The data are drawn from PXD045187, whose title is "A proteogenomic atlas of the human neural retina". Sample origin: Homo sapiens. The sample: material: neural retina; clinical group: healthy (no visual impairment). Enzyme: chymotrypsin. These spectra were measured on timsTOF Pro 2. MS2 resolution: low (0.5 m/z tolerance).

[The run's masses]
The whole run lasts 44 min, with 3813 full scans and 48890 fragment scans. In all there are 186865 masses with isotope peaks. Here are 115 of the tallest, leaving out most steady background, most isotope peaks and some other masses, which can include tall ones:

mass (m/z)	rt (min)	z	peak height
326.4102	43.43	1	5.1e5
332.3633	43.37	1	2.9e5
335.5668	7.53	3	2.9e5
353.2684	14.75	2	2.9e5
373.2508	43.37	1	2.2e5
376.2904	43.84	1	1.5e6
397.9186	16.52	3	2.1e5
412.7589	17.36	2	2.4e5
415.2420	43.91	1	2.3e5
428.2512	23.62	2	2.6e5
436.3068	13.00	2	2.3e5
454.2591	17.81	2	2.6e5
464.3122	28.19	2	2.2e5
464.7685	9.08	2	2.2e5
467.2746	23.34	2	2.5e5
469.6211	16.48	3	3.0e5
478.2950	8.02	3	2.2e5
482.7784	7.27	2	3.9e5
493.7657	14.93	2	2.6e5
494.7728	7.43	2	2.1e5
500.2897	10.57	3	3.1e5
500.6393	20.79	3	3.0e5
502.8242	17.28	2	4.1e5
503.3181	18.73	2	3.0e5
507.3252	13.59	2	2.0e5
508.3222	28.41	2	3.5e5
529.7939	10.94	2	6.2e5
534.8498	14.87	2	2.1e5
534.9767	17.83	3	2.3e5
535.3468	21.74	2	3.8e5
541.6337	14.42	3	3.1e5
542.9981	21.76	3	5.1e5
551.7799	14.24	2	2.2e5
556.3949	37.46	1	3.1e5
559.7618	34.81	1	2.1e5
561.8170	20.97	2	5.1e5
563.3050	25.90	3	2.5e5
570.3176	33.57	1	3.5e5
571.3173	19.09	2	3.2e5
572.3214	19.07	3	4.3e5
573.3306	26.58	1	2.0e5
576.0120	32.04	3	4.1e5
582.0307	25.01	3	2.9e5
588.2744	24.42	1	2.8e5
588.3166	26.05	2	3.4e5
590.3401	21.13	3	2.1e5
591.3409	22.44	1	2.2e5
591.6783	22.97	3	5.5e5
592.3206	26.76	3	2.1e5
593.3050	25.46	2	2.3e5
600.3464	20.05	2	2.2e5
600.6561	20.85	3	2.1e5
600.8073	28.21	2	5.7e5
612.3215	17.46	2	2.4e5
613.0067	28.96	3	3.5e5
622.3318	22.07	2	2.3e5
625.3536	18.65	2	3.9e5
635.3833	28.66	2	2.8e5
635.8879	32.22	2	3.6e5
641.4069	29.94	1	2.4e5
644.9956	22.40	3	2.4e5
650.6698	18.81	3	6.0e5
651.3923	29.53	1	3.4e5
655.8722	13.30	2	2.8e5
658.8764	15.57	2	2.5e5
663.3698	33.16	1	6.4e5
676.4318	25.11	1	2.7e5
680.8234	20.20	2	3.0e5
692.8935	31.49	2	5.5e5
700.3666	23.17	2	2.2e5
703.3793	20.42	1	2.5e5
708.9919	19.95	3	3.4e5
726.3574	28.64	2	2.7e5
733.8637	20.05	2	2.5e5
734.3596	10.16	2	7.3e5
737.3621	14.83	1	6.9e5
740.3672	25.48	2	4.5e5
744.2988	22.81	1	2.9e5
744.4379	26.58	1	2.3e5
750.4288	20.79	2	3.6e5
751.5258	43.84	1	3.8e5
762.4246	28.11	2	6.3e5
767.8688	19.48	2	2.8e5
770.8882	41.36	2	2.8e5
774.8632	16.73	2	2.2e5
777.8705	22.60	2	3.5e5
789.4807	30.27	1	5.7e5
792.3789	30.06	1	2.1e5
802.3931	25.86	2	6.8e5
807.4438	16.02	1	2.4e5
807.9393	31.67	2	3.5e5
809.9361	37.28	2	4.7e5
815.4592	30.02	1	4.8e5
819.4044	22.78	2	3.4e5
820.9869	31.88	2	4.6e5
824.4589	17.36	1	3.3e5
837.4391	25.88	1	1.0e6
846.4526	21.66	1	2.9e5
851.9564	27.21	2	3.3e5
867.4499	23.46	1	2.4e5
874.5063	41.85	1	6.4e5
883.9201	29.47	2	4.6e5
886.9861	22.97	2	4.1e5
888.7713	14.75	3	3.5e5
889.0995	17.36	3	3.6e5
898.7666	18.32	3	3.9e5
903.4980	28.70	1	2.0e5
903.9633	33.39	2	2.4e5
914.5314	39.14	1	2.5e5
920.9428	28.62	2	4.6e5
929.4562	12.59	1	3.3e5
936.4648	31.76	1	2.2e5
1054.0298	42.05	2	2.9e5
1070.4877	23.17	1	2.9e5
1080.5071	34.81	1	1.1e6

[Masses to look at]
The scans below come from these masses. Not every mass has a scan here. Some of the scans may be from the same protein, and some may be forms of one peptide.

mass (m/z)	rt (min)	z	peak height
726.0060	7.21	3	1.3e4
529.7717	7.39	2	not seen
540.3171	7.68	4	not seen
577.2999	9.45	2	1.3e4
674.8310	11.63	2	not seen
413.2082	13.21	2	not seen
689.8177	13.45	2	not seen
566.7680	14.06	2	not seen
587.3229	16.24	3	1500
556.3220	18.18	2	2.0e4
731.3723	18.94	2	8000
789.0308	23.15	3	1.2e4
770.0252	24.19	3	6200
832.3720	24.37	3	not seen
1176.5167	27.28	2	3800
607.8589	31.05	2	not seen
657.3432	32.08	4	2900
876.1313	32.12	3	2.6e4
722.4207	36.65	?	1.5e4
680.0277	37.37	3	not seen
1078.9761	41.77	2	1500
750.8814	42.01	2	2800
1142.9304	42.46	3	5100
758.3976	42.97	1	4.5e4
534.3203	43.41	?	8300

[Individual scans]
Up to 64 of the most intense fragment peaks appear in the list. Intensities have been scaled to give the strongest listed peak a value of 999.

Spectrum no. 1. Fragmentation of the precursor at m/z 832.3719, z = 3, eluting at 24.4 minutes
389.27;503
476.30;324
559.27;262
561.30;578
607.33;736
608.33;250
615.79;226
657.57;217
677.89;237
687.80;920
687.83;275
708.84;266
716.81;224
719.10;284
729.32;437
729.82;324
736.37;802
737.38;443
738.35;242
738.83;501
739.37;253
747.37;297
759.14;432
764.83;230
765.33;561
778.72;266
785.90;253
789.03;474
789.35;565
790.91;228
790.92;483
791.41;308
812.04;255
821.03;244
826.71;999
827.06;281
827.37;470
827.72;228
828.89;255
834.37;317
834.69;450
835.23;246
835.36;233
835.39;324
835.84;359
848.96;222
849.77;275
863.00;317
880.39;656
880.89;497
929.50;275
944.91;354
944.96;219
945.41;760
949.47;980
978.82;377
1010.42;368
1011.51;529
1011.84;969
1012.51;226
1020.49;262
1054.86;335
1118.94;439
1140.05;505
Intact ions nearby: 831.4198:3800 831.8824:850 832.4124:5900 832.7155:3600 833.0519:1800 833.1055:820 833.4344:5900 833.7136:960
Marked peaks:
389.27	y3 +EKL
476.30	y4 +S
607.33	y5 +M
736.37	y6 +E
835.39	y7 +V
949.47	y8 +N
1020.49	y9 +A
729.32	b7
687.80	b12++
880.39	b16++
945.41	b17++ +E
1010.42	b18++ +M
1118.94	b20++ +SE
789.03	b21+++ +K
764.83	b14-H2O++
826.71	parent-H2O+++
608.33	y5 13C
737.38	y6 13C
Top hit: SGERAVEEEEEETANVEMSEKL, probability 90%
Protein: Microtubule-associated protein 1A (MAP1A, P78559)

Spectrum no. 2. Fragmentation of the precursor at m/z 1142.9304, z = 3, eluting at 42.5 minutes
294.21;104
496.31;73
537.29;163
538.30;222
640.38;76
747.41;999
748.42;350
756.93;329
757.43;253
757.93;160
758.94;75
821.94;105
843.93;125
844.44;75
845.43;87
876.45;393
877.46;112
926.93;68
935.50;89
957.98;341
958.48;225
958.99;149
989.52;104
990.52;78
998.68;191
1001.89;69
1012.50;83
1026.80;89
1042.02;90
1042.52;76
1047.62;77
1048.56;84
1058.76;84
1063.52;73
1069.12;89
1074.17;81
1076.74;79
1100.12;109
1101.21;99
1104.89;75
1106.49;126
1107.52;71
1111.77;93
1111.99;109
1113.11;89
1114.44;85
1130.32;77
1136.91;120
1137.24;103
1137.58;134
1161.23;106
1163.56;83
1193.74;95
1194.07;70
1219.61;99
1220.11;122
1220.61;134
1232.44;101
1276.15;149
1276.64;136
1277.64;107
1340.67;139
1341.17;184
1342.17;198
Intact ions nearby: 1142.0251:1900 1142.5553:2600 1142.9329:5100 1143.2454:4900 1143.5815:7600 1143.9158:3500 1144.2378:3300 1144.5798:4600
Marked peaks:
294.21	y2 +KF
537.29	y4 +DQ
747.41	y6 +PI
876.45	y7 +E
989.52	y8 +L
756.93	y13++
935.50	y16++ +EVE
1220.61	y21++
757.43	b8
843.93	b16++
957.98	b18++ +VE
1042.02	b20++ +PA
1163.56	b22++ +LE
1220.11	b23++ +L
1276.15	b24++ +L
1341.17	b25++ +E
1161.23	y20-H2O++
640.38	b7-H2O
1136.91	parent-H2O+++
748.42	y6 13C
877.46	y7 13C
Top hit: IAIASTTVETTDPEKEVEPALELLEPIDQKF, probability 90%
Protein: Rab GDP dissociation inhibitor alpha (GDI1, P31150)

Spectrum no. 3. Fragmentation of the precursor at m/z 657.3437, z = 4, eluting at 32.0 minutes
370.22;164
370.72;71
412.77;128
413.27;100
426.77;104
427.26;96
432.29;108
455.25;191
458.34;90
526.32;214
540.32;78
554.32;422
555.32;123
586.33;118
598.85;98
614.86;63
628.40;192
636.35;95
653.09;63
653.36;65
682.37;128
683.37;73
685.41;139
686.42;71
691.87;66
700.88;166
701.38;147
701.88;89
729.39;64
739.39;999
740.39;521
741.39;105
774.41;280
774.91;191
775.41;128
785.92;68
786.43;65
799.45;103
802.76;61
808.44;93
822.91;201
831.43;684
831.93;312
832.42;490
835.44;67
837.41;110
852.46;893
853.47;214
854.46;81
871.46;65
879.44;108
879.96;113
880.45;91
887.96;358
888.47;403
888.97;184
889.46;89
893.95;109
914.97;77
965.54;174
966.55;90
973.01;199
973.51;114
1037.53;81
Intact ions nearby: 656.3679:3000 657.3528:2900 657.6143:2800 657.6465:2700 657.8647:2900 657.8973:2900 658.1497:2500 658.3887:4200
Marked peaks:
432.29	y3 +KVW
628.40	y5 +PV
685.41	y6 +G
799.45	y7 +N
636.35	y11++
700.88	y12++ +E
774.41	y13++ +F
831.43	y14++ +N
887.96	y15++ +I
973.01	y17++ +GI
1037.53	y18++ +Q
455.25	b5
554.32	b6 +V
682.37	b7 +Q
739.39	b8 +G
370.22	b8++
852.46	b9 +I
426.77	b9++
965.54	b10 +I
540.32	b11++ +N
835.44	b9-NH3
526.32	a6
653.09	parent-H2O++++
555.32	b6 13C
683.37	b7 13C
686.42	y6 13C
740.39	b8 13C
853.47	b9 13C
966.55	b10 13C
Top hit: KGDGPVQGIINFEQKESNGPVKVW, probability 99%
Protein: Superoxide dismutase [Cu-Zn] (SOD1, P00441)

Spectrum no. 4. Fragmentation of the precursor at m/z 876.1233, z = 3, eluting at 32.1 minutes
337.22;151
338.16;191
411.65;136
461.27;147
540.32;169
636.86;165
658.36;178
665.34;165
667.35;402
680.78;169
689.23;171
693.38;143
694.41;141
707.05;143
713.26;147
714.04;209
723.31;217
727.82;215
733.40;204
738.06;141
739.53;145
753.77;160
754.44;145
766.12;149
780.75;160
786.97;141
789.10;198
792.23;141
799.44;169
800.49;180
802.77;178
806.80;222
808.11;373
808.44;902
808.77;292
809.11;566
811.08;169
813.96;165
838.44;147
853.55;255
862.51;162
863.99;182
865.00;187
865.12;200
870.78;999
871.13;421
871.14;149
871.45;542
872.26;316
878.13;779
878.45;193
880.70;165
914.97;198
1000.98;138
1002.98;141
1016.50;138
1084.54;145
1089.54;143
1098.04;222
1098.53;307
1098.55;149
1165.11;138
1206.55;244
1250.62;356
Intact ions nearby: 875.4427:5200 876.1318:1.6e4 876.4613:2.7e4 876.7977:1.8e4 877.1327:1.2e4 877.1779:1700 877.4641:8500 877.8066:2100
Same neutral mass as scan 3, in a different charge state and at about the same time. Shared peaks include that scan's b8, b11++ and y7.
Marked peaks:
799.44	y7
739.53	b8
540.32	b11++ +IIN
806.80	b15++
871.13	b16++ +E
1098.53	b21++
808.44	b23+++ +KV
665.34	b7-NH3
667.35	y6-H2O or b19+++
Top hit: KGDGPVQGIINFEQKESNGPVKVW, probability 90%
Protein: Superoxide dismutase [Cu-Zn] (SOD1, P00441)

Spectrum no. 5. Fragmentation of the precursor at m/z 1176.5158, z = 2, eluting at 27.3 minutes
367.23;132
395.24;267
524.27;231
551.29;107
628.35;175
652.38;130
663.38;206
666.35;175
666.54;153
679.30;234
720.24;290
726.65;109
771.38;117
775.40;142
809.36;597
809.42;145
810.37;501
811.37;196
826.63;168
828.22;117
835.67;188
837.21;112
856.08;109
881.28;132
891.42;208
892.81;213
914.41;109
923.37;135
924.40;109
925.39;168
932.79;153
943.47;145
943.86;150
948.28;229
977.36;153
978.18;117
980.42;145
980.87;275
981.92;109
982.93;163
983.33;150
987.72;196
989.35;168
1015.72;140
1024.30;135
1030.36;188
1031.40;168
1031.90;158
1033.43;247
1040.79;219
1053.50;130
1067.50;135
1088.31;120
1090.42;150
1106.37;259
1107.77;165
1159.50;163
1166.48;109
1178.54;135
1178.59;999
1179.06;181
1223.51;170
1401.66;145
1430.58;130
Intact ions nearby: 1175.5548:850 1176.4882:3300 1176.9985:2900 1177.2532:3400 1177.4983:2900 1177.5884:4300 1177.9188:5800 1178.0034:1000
Marked peaks:
395.24	y4
524.27	y5 +E
809.36	y8 +PGM
1166.48	y11 +ELD
1223.51	y12 +G
367.23	b4-H2O
628.35	a7
Top hit: SPSLEAAEQESGELDPGMEPAAH, probability 85%
Protein: Microtubule-associated protein 1A (MAP1A, P78559)

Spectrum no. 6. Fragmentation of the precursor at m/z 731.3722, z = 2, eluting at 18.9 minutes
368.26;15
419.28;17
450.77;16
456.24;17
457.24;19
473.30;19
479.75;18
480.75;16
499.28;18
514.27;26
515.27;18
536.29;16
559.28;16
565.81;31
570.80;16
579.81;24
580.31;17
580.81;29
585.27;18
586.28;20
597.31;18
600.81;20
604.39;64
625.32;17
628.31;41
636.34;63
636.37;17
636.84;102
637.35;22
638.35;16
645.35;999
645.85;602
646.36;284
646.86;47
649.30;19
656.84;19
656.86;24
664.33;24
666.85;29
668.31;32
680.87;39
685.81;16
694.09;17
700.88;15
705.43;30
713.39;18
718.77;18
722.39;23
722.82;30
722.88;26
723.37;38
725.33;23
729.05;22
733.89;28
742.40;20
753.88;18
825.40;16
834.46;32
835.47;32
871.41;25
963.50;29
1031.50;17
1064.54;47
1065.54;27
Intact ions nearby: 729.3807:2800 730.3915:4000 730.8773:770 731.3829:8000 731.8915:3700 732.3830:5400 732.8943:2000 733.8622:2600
Marked peaks:
604.39	y6
705.43	y7 +T
834.46	y8 +E
963.50	y9 +E
1064.54	y10 +T
645.35	y12++ +PQ
680.87	y13++ +A
628.31	b6
586.28	y6-H2O
722.39	parent-H2O++
1065.54	y10 13C
Top hit: TAPQTEETGKSSLL, probability 99%
Protein: Microtubule-associated protein 1A (MAP1A, P78559)

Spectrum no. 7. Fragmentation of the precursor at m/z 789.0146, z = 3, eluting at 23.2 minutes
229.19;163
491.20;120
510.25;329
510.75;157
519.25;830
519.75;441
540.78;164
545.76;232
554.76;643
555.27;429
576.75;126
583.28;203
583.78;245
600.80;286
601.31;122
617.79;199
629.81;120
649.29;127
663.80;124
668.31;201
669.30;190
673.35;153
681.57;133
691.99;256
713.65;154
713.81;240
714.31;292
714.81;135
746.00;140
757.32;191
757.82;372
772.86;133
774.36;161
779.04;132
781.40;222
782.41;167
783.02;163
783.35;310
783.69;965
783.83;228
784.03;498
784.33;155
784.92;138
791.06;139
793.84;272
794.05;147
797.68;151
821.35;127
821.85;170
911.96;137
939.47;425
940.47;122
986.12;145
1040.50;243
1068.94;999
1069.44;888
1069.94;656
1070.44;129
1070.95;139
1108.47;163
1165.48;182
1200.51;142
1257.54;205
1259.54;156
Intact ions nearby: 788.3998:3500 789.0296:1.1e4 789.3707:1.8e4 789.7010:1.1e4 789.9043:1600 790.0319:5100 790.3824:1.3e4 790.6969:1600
Marked peaks:
229.19	y2 +PL
781.40	y7
939.47	y9 +SA
1040.50	y10 +T
1200.51	y11 +C[Carbamidomethyl]
600.80	y11++
1257.54	y12 +G
519.25	b9++
1108.47	b10 +A
554.76	b10++
1165.48	b11 +G
583.28	b11++
713.81	b13++ +C[Carbamidomethyl]T
757.32	b14++ +S
1068.94	b20++
784.03	b15-H2O++
783.35	parent-H2O+++
940.47	y9 13C
Top hit: HVHEFGDNTAGC[Carbamidomethyl]TSAGPHFNPL, probability 90%
Protein: Superoxide dismutase [Cu-Zn] (SOD1, P00441)

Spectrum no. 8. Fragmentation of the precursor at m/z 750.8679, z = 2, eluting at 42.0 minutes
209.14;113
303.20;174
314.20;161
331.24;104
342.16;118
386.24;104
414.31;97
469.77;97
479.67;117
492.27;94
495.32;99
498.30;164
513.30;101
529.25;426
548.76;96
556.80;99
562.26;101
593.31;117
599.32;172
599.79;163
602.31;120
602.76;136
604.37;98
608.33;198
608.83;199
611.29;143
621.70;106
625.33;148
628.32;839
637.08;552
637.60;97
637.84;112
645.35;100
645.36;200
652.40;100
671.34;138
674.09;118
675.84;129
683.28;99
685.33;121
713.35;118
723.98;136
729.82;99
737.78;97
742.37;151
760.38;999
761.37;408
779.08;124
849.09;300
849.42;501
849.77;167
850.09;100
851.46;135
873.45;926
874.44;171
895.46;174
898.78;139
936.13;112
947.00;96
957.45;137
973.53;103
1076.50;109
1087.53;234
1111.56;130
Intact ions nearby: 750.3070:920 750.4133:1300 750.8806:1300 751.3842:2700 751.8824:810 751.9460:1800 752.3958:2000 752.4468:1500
Marked peaks:
498.30	y5
645.36	y6 +F
760.38	y7 +D
873.45	y8 +I
1087.53	y10 +DV
608.33	y11++ +Q
637.08	y12++ +G
414.31	b4
529.25	b5 +D
628.32	b6 +V
611.29	b6-NH3
386.24	a4
761.37	y7 13C
874.44	y8 13C
Top hit: DLGQDVIDFTGHAL, probability 99%
Protein: Rab GDP dissociation inhibitor alpha (GDI1, P31150) (or a close relative)

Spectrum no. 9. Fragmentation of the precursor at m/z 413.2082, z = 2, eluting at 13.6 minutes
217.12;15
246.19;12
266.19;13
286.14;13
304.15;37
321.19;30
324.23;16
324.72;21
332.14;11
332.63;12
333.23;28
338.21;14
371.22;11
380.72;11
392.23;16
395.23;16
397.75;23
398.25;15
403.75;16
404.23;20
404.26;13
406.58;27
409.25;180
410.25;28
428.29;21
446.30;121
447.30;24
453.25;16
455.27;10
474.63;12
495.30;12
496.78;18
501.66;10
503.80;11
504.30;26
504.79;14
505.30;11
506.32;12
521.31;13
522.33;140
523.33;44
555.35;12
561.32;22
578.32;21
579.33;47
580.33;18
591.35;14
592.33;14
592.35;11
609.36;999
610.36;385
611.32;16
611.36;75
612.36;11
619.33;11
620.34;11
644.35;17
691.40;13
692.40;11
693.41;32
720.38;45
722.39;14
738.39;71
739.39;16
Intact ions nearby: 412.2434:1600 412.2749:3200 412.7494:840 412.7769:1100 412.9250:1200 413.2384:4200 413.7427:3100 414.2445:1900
Marked peaks:
409.25	y3 +ARY
522.33	y4 +L
609.36	y5 +S
738.39	y6 +E
304.15	b3 +SES
321.19	y2-NH3
504.30	y4-H2O
720.38	y6-H2O
404.23	parent-H2O++
410.25	y3 13C
523.33	y4 13C
610.36	y5 13C
739.39	y6 13C
Top hit: SESLARY, probability 99%
Protein: Rab GDP dissociation inhibitor alpha (GDI1, P31150) (or a close relative)

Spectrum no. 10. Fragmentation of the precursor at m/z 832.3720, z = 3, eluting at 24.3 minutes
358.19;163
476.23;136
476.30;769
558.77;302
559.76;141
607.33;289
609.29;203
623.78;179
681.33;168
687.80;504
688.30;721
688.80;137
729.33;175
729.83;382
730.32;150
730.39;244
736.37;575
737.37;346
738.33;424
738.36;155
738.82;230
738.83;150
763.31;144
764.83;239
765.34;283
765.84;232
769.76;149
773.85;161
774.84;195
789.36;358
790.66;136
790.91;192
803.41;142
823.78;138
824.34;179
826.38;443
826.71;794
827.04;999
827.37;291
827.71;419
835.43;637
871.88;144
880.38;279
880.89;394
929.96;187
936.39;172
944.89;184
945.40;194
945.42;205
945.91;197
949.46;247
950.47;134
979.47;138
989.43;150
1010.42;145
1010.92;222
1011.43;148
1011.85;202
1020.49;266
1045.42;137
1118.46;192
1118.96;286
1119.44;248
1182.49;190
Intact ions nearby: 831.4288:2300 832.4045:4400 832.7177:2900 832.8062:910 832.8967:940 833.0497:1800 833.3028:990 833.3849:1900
The same precursor as scan 1 and at about the same time. Recurring here: that scan's b17++, b20++, y4, y5, y6, y7, y8 and y9.
Marked peaks:
476.30	y4
607.33	y5 +M
736.37	y6 +E
835.43	y7 +V
949.46	y8 +N
1020.49	y9 +A
729.33	b7
558.77	b10++ +EEE
687.80	b12++ +EE
738.33	b13++ +T
773.85	b14++ +A
880.38	b16++ +NV
945.40	b17++ +E
1010.92	b18++ +M
1118.96	b20++ +SE
1182.49	b21++ +K
764.83	b14-H2O++
826.71	parent-H2O+++
737.37	y6 13C
950.47	y8 13C
Top hit: SGERAVEEEEEETANVEMSEKL, probability 99%
Protein: Microtubule-associated protein 1A (MAP1A, P78559)

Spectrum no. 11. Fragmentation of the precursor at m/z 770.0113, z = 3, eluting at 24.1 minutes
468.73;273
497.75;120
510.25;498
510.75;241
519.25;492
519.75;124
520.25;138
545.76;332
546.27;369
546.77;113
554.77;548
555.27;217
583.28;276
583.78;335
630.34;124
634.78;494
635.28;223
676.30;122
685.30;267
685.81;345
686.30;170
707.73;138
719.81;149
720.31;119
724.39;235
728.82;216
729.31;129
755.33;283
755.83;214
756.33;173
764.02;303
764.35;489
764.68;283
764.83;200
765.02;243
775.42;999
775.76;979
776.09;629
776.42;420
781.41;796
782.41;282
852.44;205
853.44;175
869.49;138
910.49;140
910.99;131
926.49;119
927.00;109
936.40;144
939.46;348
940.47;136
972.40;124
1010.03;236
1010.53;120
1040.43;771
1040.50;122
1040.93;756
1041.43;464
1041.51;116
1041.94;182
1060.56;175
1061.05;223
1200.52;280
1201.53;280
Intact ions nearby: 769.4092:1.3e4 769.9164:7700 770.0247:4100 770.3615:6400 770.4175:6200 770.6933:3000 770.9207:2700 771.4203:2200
Against scan 7, this peptide measures about 57.01 Da lighter. Recurring here: that scan's b9++, b10++, b11++, y7, y9 and y10. Shifted by that mass, divided by the ion's charge: scan 7's b13++ to 685.30, b14++ to 728.82, y12 to 1200.52.
Marked peaks:
724.39	y6
781.41	y7 +G
852.44	y8 +A
939.46	y9 +S
1040.50	y10 +T
1200.52	y12 +GC
936.40	b8
468.73	b8++
519.25	b9++ +T
554.77	b10++ +A
583.28	b11++ +G
634.78	b12++ +C
685.30	b13++ +T
728.82	b14++ +S
1040.93	b20++
676.30	b13-H2O++
719.81	b14-H2O++
755.33	b15-H2O++
764.02	parent-H2O+++
782.41	y7 13C
940.47	y9 13C
Top hit: HVHEFGDNTAGCTSAGPHFNPL, probability 99%
Protein: Superoxide dismutase [Cu-Zn] (SOD1, P00441)

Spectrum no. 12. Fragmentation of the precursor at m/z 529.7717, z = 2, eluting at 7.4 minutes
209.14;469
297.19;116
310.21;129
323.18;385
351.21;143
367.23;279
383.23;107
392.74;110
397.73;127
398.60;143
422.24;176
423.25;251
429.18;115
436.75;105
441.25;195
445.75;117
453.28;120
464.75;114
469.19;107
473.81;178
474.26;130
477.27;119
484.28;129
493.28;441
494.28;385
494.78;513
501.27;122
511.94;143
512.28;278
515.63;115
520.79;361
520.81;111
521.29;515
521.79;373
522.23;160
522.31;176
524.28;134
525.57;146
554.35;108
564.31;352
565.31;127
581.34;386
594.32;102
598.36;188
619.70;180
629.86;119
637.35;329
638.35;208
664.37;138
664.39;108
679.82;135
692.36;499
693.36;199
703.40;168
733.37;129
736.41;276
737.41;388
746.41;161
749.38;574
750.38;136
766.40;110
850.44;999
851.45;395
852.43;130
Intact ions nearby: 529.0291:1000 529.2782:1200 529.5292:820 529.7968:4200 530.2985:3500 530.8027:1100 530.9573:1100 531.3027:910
Marked peaks:
310.21	y2 +KY
367.23	y3 +G
637.35	y6 +AAQ
736.41	y7 +V
850.44	y8 +N
209.14	b2 +AH
323.18	b3 +N
422.24	b4 +V
493.28	b5 +A
564.31	b6 +A
692.36	b7 +Q
749.38	b8 +G
477.27	y4-H2O
520.79	parent-H2O++
565.31	b6 13C
693.36	b7 13C
750.38	b8 13C
851.45	y8 13C
Top hit: AHNVAAQGKY, probability 99%
Protein: Rab GDP dissociation inhibitor alpha (GDI1, P31150) (or a close relative)

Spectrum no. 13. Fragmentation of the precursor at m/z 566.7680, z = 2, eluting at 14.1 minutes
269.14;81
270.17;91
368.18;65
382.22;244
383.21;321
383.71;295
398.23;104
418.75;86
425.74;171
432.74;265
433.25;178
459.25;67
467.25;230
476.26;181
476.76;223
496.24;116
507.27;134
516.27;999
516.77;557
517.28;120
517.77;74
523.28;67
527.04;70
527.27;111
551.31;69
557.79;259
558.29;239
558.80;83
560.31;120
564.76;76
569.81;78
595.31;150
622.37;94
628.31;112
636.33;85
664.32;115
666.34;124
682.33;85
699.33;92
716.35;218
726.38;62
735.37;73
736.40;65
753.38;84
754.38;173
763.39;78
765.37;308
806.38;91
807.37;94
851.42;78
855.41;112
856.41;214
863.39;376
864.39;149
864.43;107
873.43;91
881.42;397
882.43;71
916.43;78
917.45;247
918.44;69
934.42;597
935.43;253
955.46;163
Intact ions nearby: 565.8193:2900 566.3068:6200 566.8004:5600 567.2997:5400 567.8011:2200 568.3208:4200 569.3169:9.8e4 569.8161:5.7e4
Marked peaks:
269.14	y2 +SY
368.18	y3 +V
735.37	y6 +TEH
806.38	y7 +A
863.39	y8 +G
934.42	y9 +A
516.27	y10++ +P
270.17	b3 +TPA
398.23	b5 +GA
628.31	b7 +TE
765.37	b8 +H
383.21	b8++
916.43	y9-H2O
557.79	parent-H2O++
935.43	y9 13C
Top hit: TPAGATEHVSY, probability 99%
Protein: Microtubule-associated protein 1A (MAP1A, P78559)

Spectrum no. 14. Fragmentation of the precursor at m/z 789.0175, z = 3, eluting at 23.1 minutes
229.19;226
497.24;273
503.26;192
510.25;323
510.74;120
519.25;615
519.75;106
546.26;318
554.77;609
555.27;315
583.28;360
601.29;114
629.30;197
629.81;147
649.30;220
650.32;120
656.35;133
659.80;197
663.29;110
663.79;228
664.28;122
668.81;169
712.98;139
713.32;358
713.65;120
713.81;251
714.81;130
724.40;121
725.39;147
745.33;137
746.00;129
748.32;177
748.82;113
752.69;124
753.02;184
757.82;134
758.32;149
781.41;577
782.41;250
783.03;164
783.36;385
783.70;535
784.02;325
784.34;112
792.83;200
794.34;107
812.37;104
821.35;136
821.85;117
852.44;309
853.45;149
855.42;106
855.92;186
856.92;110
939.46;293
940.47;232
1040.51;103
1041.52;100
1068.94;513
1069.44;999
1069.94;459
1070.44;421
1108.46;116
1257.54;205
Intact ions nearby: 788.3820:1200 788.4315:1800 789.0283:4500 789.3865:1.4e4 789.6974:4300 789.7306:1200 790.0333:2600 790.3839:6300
The same precursor as scan 7 and at about the same time. Recurring here: that scan's b10++, b11++, b13++, y2, y7, y9, y10 and y12.
Marked peaks:
229.19	y2 +PL
724.40	y6
781.41	y7 +G
852.44	y8 +A
939.46	y9 +S
1040.51	y10 +T
1257.54	y12 +GC[Carbamidomethyl]
629.30	y12++
503.26	b4
519.25	b9++
1108.46	b10 +A
554.77	b10++
583.28	b11++ +G
663.29	b12++ +C[Carbamidomethyl]
713.81	b13++ +T
792.83	b15++ +SA
1069.44	b20++
713.32	b20+++
748.32	b14-H2O++
784.02	b15-H2O++
812.37	b16-H2O++
794.34	a7
783.36	parent-H2O+++
782.41	y7 13C
853.45	y8 13C
Top hit: HVHEFGDNTAGC[Carbamidomethyl]TSAGPHFNPL, probability 99%
Protein: Superoxide dismutase [Cu-Zn] (SOD1, P00441)

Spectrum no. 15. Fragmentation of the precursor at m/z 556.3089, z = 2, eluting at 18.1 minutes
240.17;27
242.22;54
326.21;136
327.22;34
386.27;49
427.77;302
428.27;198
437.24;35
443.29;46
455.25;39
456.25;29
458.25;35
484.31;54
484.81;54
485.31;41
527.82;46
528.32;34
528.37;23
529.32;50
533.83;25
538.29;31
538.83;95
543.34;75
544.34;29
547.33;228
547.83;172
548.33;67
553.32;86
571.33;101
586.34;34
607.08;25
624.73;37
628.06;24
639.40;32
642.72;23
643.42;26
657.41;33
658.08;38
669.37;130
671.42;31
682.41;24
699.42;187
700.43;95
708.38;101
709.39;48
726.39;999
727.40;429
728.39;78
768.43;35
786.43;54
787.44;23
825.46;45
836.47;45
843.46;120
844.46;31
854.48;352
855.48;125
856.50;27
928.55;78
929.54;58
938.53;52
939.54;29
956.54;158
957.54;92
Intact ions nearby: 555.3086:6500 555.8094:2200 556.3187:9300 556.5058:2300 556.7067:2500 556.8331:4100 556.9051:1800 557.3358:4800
Marked peaks:
326.21	y3 +GLH
455.25	y4 +E
669.37	y6 +LT
726.39	y7 +G
854.48	y8 +K
427.77	y8++
484.31	y9++ +I
527.82	y10++ +S
386.27	b4
443.29	b5 +G
657.41	b7 +LT
786.43	b8 +E
843.46	b9 +G
956.54	b10 +L
437.24	y4-H2O
708.38	y7-H2O
836.47	y8-H2O
240.17	b3-H2O
639.40	b7-H2O
768.43	b8-H2O
825.46	b9-H2O
938.53	b10-H2O
928.55	a10
547.33	parent-H2O++
709.39	y7-H2O 13C
727.40	y7 13C
787.44	b8 13C
844.46	b9 13C
855.48	y8 13C
957.54	b10 13C
Top hit: GSIKGLTEGLH, probability 99%
Protein: Superoxide dismutase [Cu-Zn] (SOD1, P00441)

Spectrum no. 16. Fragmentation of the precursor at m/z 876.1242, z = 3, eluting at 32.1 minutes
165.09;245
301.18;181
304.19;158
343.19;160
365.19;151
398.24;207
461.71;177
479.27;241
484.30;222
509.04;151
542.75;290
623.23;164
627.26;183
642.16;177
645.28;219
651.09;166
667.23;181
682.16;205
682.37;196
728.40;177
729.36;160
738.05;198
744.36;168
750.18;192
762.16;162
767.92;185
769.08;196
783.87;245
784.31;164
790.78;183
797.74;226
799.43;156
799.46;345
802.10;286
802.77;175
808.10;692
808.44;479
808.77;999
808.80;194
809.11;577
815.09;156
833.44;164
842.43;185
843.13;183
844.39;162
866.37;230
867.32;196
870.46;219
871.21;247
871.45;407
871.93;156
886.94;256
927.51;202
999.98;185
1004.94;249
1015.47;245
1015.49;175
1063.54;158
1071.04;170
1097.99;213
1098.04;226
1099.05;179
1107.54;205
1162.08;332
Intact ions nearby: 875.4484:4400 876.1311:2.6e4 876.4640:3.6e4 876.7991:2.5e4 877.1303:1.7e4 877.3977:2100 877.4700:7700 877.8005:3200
The same precursor as scan 4 and at about the same time. Recurring here: that scan's b16++, b21++, b23+++ and y7.
Marked peaks:
304.19	y2 +VW
799.46	y7
1015.47	y9 +ES
301.18	b3 +KGD
682.16	b7
871.21	b16++
999.98	b19++ +SNG
1098.04	b21++ +PV
1162.08	b22++ +K
808.10	b23+++ +V
870.46	parent-H2O+++
Top hit: KGDGPVQGIINFEQKESNGPVKVW, probability 90%
Protein: Superoxide dismutase [Cu-Zn] (SOD1, P00441)

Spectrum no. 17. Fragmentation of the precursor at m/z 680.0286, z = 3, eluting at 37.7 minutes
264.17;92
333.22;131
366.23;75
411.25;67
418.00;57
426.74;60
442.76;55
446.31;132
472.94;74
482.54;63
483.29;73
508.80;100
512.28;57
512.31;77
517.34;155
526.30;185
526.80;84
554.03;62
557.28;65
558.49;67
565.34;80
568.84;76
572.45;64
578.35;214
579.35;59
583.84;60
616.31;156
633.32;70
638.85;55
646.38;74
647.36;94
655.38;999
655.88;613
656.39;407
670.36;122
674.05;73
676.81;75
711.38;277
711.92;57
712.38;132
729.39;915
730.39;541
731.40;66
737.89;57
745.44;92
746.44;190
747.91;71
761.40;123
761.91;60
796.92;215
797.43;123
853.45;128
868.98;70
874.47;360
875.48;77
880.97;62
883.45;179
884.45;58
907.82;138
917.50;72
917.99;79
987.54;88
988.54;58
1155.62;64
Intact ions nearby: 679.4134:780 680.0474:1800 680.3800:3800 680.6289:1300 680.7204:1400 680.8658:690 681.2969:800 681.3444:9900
Marked peaks:
333.22	y2 +KW
446.31	y3 +I
517.34	y4 +A
745.44	y6 +DI
874.47	y7 +E
987.54	y8 +L
1155.62	y10 +PA
578.35	y10++
655.38	y12++ +PG
711.92	y13++ +L
616.31	b6
729.39	b7 +L
883.45	b9 +PG
526.30	b11++ +PA
647.36	b13++ +LE
761.40	b15++ +DI
796.92	b16++ +A
853.45	b17++ +I
917.50	b18++ +K
646.38	y12-H2O++
746.44	y14-H2O++
512.31	b5-NH3
711.38	b7-H2O
730.39	b7 13C
875.48	y7 13C
884.45	b9 13C
988.54	y8 13C
Top hit: SKSPESLPGPALEDIAIKW, probability 99%
Protein: Microtubule-associated protein 1A (MAP1A, P78559)

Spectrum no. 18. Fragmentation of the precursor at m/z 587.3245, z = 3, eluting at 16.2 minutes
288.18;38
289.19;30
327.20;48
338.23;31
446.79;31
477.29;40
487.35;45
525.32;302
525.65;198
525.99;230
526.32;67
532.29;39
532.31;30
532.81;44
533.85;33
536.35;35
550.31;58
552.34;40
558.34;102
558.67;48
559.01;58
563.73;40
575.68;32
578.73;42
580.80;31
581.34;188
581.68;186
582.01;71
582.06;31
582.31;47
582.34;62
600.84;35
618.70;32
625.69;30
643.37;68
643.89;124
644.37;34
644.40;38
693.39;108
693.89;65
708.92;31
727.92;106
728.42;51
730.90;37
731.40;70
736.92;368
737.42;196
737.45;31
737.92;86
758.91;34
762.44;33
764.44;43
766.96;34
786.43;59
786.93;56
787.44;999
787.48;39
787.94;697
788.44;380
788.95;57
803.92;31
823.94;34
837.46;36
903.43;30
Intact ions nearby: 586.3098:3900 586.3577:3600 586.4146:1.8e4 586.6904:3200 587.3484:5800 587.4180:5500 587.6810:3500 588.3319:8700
Marked peaks:
487.35	y5
643.89	y12++
736.92	y14++ +GE
787.44	y15++ +T
525.32	y15+++
558.34	y16+++ +V
288.18	b3 +SVT
727.92	y14-H2O++
581.68	parent-H2O+++
Top hit: SVTGESEKRGEIIGKGL, probability 99%
Protein: Microtubule-associated protein 1A (MAP1A, P78559)

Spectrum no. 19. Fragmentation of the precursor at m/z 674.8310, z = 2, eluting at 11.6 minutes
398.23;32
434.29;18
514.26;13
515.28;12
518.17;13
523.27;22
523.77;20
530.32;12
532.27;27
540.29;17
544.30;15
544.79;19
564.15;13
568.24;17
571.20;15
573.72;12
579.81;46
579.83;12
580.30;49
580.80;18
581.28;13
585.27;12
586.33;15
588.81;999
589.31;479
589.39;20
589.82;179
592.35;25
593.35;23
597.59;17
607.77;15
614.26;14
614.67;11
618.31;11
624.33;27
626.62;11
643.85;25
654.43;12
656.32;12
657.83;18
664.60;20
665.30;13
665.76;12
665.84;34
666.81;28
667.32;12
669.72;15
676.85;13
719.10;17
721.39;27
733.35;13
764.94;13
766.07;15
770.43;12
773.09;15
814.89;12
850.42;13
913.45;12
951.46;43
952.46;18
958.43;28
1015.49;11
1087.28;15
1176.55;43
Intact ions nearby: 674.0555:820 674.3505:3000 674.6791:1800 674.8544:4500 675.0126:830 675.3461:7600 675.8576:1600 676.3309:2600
Relative to scan 6, this peptide measures about 113.08 Da lighter. Moved by the same mass, divided by the ion's charge: scan 6's y7 to 592.35 (y6 here), y8 to 721.39 (y7 here), y10 to 951.46 (y9 here), y12++ to 588.81 (y11++ here), y13++ to 624.33 (y12++ here).
Marked peaks:
592.35	y6
721.39	y7 +E
951.46	y9 +TE
1176.55	y11 +PQ
588.81	y11++
624.33	y12++ +A
398.23	b4
579.81	y11-H2O++
665.84	parent-H2O++
952.46	y9 13C
Top hit: TAPQTEETGKSSL, probability 99%
Protein: Microtubule-associated protein 1A (MAP1A, P78559)

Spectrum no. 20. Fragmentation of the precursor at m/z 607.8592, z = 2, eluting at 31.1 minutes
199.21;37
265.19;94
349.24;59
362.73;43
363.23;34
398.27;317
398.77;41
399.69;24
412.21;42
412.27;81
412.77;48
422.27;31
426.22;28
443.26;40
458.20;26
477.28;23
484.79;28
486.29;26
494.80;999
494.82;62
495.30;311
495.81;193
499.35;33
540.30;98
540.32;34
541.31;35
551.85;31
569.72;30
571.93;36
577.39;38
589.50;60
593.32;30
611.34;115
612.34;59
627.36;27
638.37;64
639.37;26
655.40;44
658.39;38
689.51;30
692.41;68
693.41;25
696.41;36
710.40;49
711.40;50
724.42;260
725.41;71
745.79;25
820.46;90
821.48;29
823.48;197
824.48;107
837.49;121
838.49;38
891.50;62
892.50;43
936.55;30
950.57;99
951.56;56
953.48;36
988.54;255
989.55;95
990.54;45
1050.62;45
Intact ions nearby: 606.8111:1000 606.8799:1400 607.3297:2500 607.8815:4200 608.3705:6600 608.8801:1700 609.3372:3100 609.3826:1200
Marked peaks:
265.19	y2 +VF
577.39	y5 +KAI
692.41	y6 +D
820.46	y7 +Q
891.50	y8 +A
988.54	y9 +P
494.80	y9++
638.37	b6
837.49	b8 +KA
950.57	b9 +I
199.21	a2
639.37	b6 13C
693.41	y6 13C
821.48	y7 13C
838.49	b8 13C
892.50	y8 13C
951.56	b9 13C
989.55	y9 13C
Top hit: LLPAQDKAIVF, probability 99%
Protein: Microtubule-associated protein 1A (MAP1A, P78559)

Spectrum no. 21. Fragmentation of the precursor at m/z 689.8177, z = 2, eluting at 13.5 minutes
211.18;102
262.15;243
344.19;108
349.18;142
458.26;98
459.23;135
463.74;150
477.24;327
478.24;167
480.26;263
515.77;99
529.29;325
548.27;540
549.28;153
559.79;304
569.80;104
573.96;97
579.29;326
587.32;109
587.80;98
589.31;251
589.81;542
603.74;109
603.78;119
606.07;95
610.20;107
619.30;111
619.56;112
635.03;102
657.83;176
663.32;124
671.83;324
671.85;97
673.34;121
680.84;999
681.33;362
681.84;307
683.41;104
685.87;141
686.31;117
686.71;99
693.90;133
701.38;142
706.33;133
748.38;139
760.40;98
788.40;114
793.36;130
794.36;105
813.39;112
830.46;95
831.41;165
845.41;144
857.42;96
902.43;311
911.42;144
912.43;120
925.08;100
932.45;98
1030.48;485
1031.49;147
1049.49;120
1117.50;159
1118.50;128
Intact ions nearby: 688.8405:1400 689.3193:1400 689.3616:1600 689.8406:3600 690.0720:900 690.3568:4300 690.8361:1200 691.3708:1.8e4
Marked peaks:
262.15	y2 +GW
349.18	y3 +S
477.24	y5 +GA
548.27	y6 +A
619.30	y7 +A
706.33	y8 +S
793.36	y9 +S
1049.49	y12 +KAG
589.31	y13++ +Q
458.26	b4
529.29	b5 +A
673.34	b7 +GS
760.40	b8 +S
831.41	b9 +A
902.43	b10 +A
1030.48	b12 +GA
1117.50	b13 +S
459.23	y5-H2O
813.39	b9-H2O
680.84	parent-H2O++
549.28	y6 13C
1118.50	b13 13C
Top hit: SNQKAGSSAAGASGW, probability 99%
Protein: ATP-dependent RNA helicase DDX42 (DDX42, Q86XP3)

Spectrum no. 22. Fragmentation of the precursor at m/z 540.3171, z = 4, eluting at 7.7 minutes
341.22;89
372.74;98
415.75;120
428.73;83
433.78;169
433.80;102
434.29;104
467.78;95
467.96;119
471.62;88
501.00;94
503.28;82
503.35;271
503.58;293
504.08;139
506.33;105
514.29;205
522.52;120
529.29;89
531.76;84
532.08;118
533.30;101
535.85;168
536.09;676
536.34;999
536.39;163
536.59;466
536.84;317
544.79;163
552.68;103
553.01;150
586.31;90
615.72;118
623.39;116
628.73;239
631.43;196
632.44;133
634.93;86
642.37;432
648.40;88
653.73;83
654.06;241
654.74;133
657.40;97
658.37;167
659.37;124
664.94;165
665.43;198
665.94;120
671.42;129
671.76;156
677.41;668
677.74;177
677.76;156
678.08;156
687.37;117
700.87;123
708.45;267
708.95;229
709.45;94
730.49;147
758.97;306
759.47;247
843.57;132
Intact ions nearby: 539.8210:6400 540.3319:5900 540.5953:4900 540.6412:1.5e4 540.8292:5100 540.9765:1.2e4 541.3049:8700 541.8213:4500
Marked peaks:
503.35	y4
631.43	y5 +K
730.49	y6 +V
843.57	y7 +I
664.94	y12++
708.45	y13++ +S
758.97	y14++ +T
677.41	y19+++
514.29	b5
642.37	b6 +K
544.79	b11++
658.37	b13++ +VK
Top hit: KANAEKTSGSNVKIVKVKKE, probability 99%
Protein: ATP synthase F(1) complex subunit epsilon, mitochondrial (ATP5F1E, P56381)

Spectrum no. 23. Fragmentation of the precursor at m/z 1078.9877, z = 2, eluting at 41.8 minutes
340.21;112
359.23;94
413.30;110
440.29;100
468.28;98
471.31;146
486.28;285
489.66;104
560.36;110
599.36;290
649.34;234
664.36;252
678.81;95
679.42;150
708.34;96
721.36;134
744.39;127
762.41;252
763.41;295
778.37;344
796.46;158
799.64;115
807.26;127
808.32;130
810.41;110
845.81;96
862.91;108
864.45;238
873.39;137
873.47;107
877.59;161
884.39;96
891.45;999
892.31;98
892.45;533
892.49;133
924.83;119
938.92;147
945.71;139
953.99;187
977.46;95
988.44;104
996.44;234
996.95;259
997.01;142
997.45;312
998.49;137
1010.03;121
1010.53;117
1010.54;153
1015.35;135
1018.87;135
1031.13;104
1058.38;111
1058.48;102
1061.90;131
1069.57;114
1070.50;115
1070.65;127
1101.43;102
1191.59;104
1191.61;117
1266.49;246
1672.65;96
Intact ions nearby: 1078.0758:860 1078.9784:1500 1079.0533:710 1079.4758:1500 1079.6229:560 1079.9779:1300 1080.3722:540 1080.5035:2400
Marked peaks:
1266.49	y11
486.28	b5
599.36	b6 +L
762.41	b7 +Y
891.45	b8 +E
988.44	b9 +P
808.32	y7-H2O
468.28	b5-H2O
744.39	b7-H2O
873.39	b8-H2O
892.31	b8 13C
Top hit: VAISDLYEPIDDGC[Carbamidomethyl]ESQVF, probability 90%
Protein: Rab GDP dissociation inhibitor alpha (GDI1, P31150)

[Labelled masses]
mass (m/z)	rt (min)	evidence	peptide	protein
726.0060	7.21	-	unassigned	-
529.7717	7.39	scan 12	AHNVAAQGKY	GDI1 (or a close relative)
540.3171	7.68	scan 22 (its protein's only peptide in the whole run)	KANAEKTSGSNVKIVKVKKE	ATP5F1E (rests on one peptide)
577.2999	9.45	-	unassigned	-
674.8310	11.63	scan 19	TAPQTEETGKSSL	MAP1A
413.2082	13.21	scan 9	SESLARY	GDI1 (or a close relative)
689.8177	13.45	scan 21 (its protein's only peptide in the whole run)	SNQKAGSSAAGASGW	DDX42 (rests on one peptide)
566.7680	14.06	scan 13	TPAGATEHVSY	MAP1A
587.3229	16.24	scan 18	SVTGESEKRGEIIGKGL	MAP1A
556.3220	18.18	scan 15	GSIKGLTEGLH	SOD1
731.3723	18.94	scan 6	TAPQTEETGKSSLL	MAP1A
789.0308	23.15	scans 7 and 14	HVHEFGDNTAGC[Carbamidomethyl]TSAGPHFNPL	SOD1
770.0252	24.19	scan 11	HVHEFGDNTAGCTSAGPHFNPL	SOD1
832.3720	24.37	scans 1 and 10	SGERAVEEEEEETANVEMSEKL	MAP1A
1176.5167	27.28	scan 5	SPSLEAAEQESGELDPGMEPAAH	MAP1A
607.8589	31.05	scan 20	LLPAQDKAIVF	MAP1A
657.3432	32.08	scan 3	KGDGPVQGIINFEQKESNGPVKVW	SOD1
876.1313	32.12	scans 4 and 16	KGDGPVQGIINFEQKESNGPVKVW	SOD1
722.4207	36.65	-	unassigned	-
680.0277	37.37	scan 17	SKSPESLPGPALEDIAIKW	MAP1A
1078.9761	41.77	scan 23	VAISDLYEPIDDGC[Carbamidomethyl]ESQVF	GDI1
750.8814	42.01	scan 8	DLGQDVIDFTGHAL	GDI1 (or a close relative)
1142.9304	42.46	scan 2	IAIASTTVETTDPEKEVEPALELLEPIDQKF	GDI1
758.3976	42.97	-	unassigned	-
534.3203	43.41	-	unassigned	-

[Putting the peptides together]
- Scans 1, 5, 6, 10, 13, 17, 18, 19 and 20: 8 peptides of Microtubule-associated protein 1A (MAP1A, P78559). These scans cover residues 724-734, 855-868, 916-954, 1090-1100, 1324-1342 and 2276-2298 of its 2803 residues.
- Scans 2, 8, 9, 12 and 23: 5 peptides of Rab GDP dissociation inhibitor alpha (GDI1, P31150). These scans cover residues 176-189, 213-219 and 340-399 of its 447 residues. 3 of the peptides could also come from a close relative.
- Scans 3, 4, 7, 11, 14, 15 and 16: 3 peptides of Superoxide dismutase [Cu-Zn] (SOD1, P00441). These scans cover residues 10-44 and 47-68 of its 154 residues.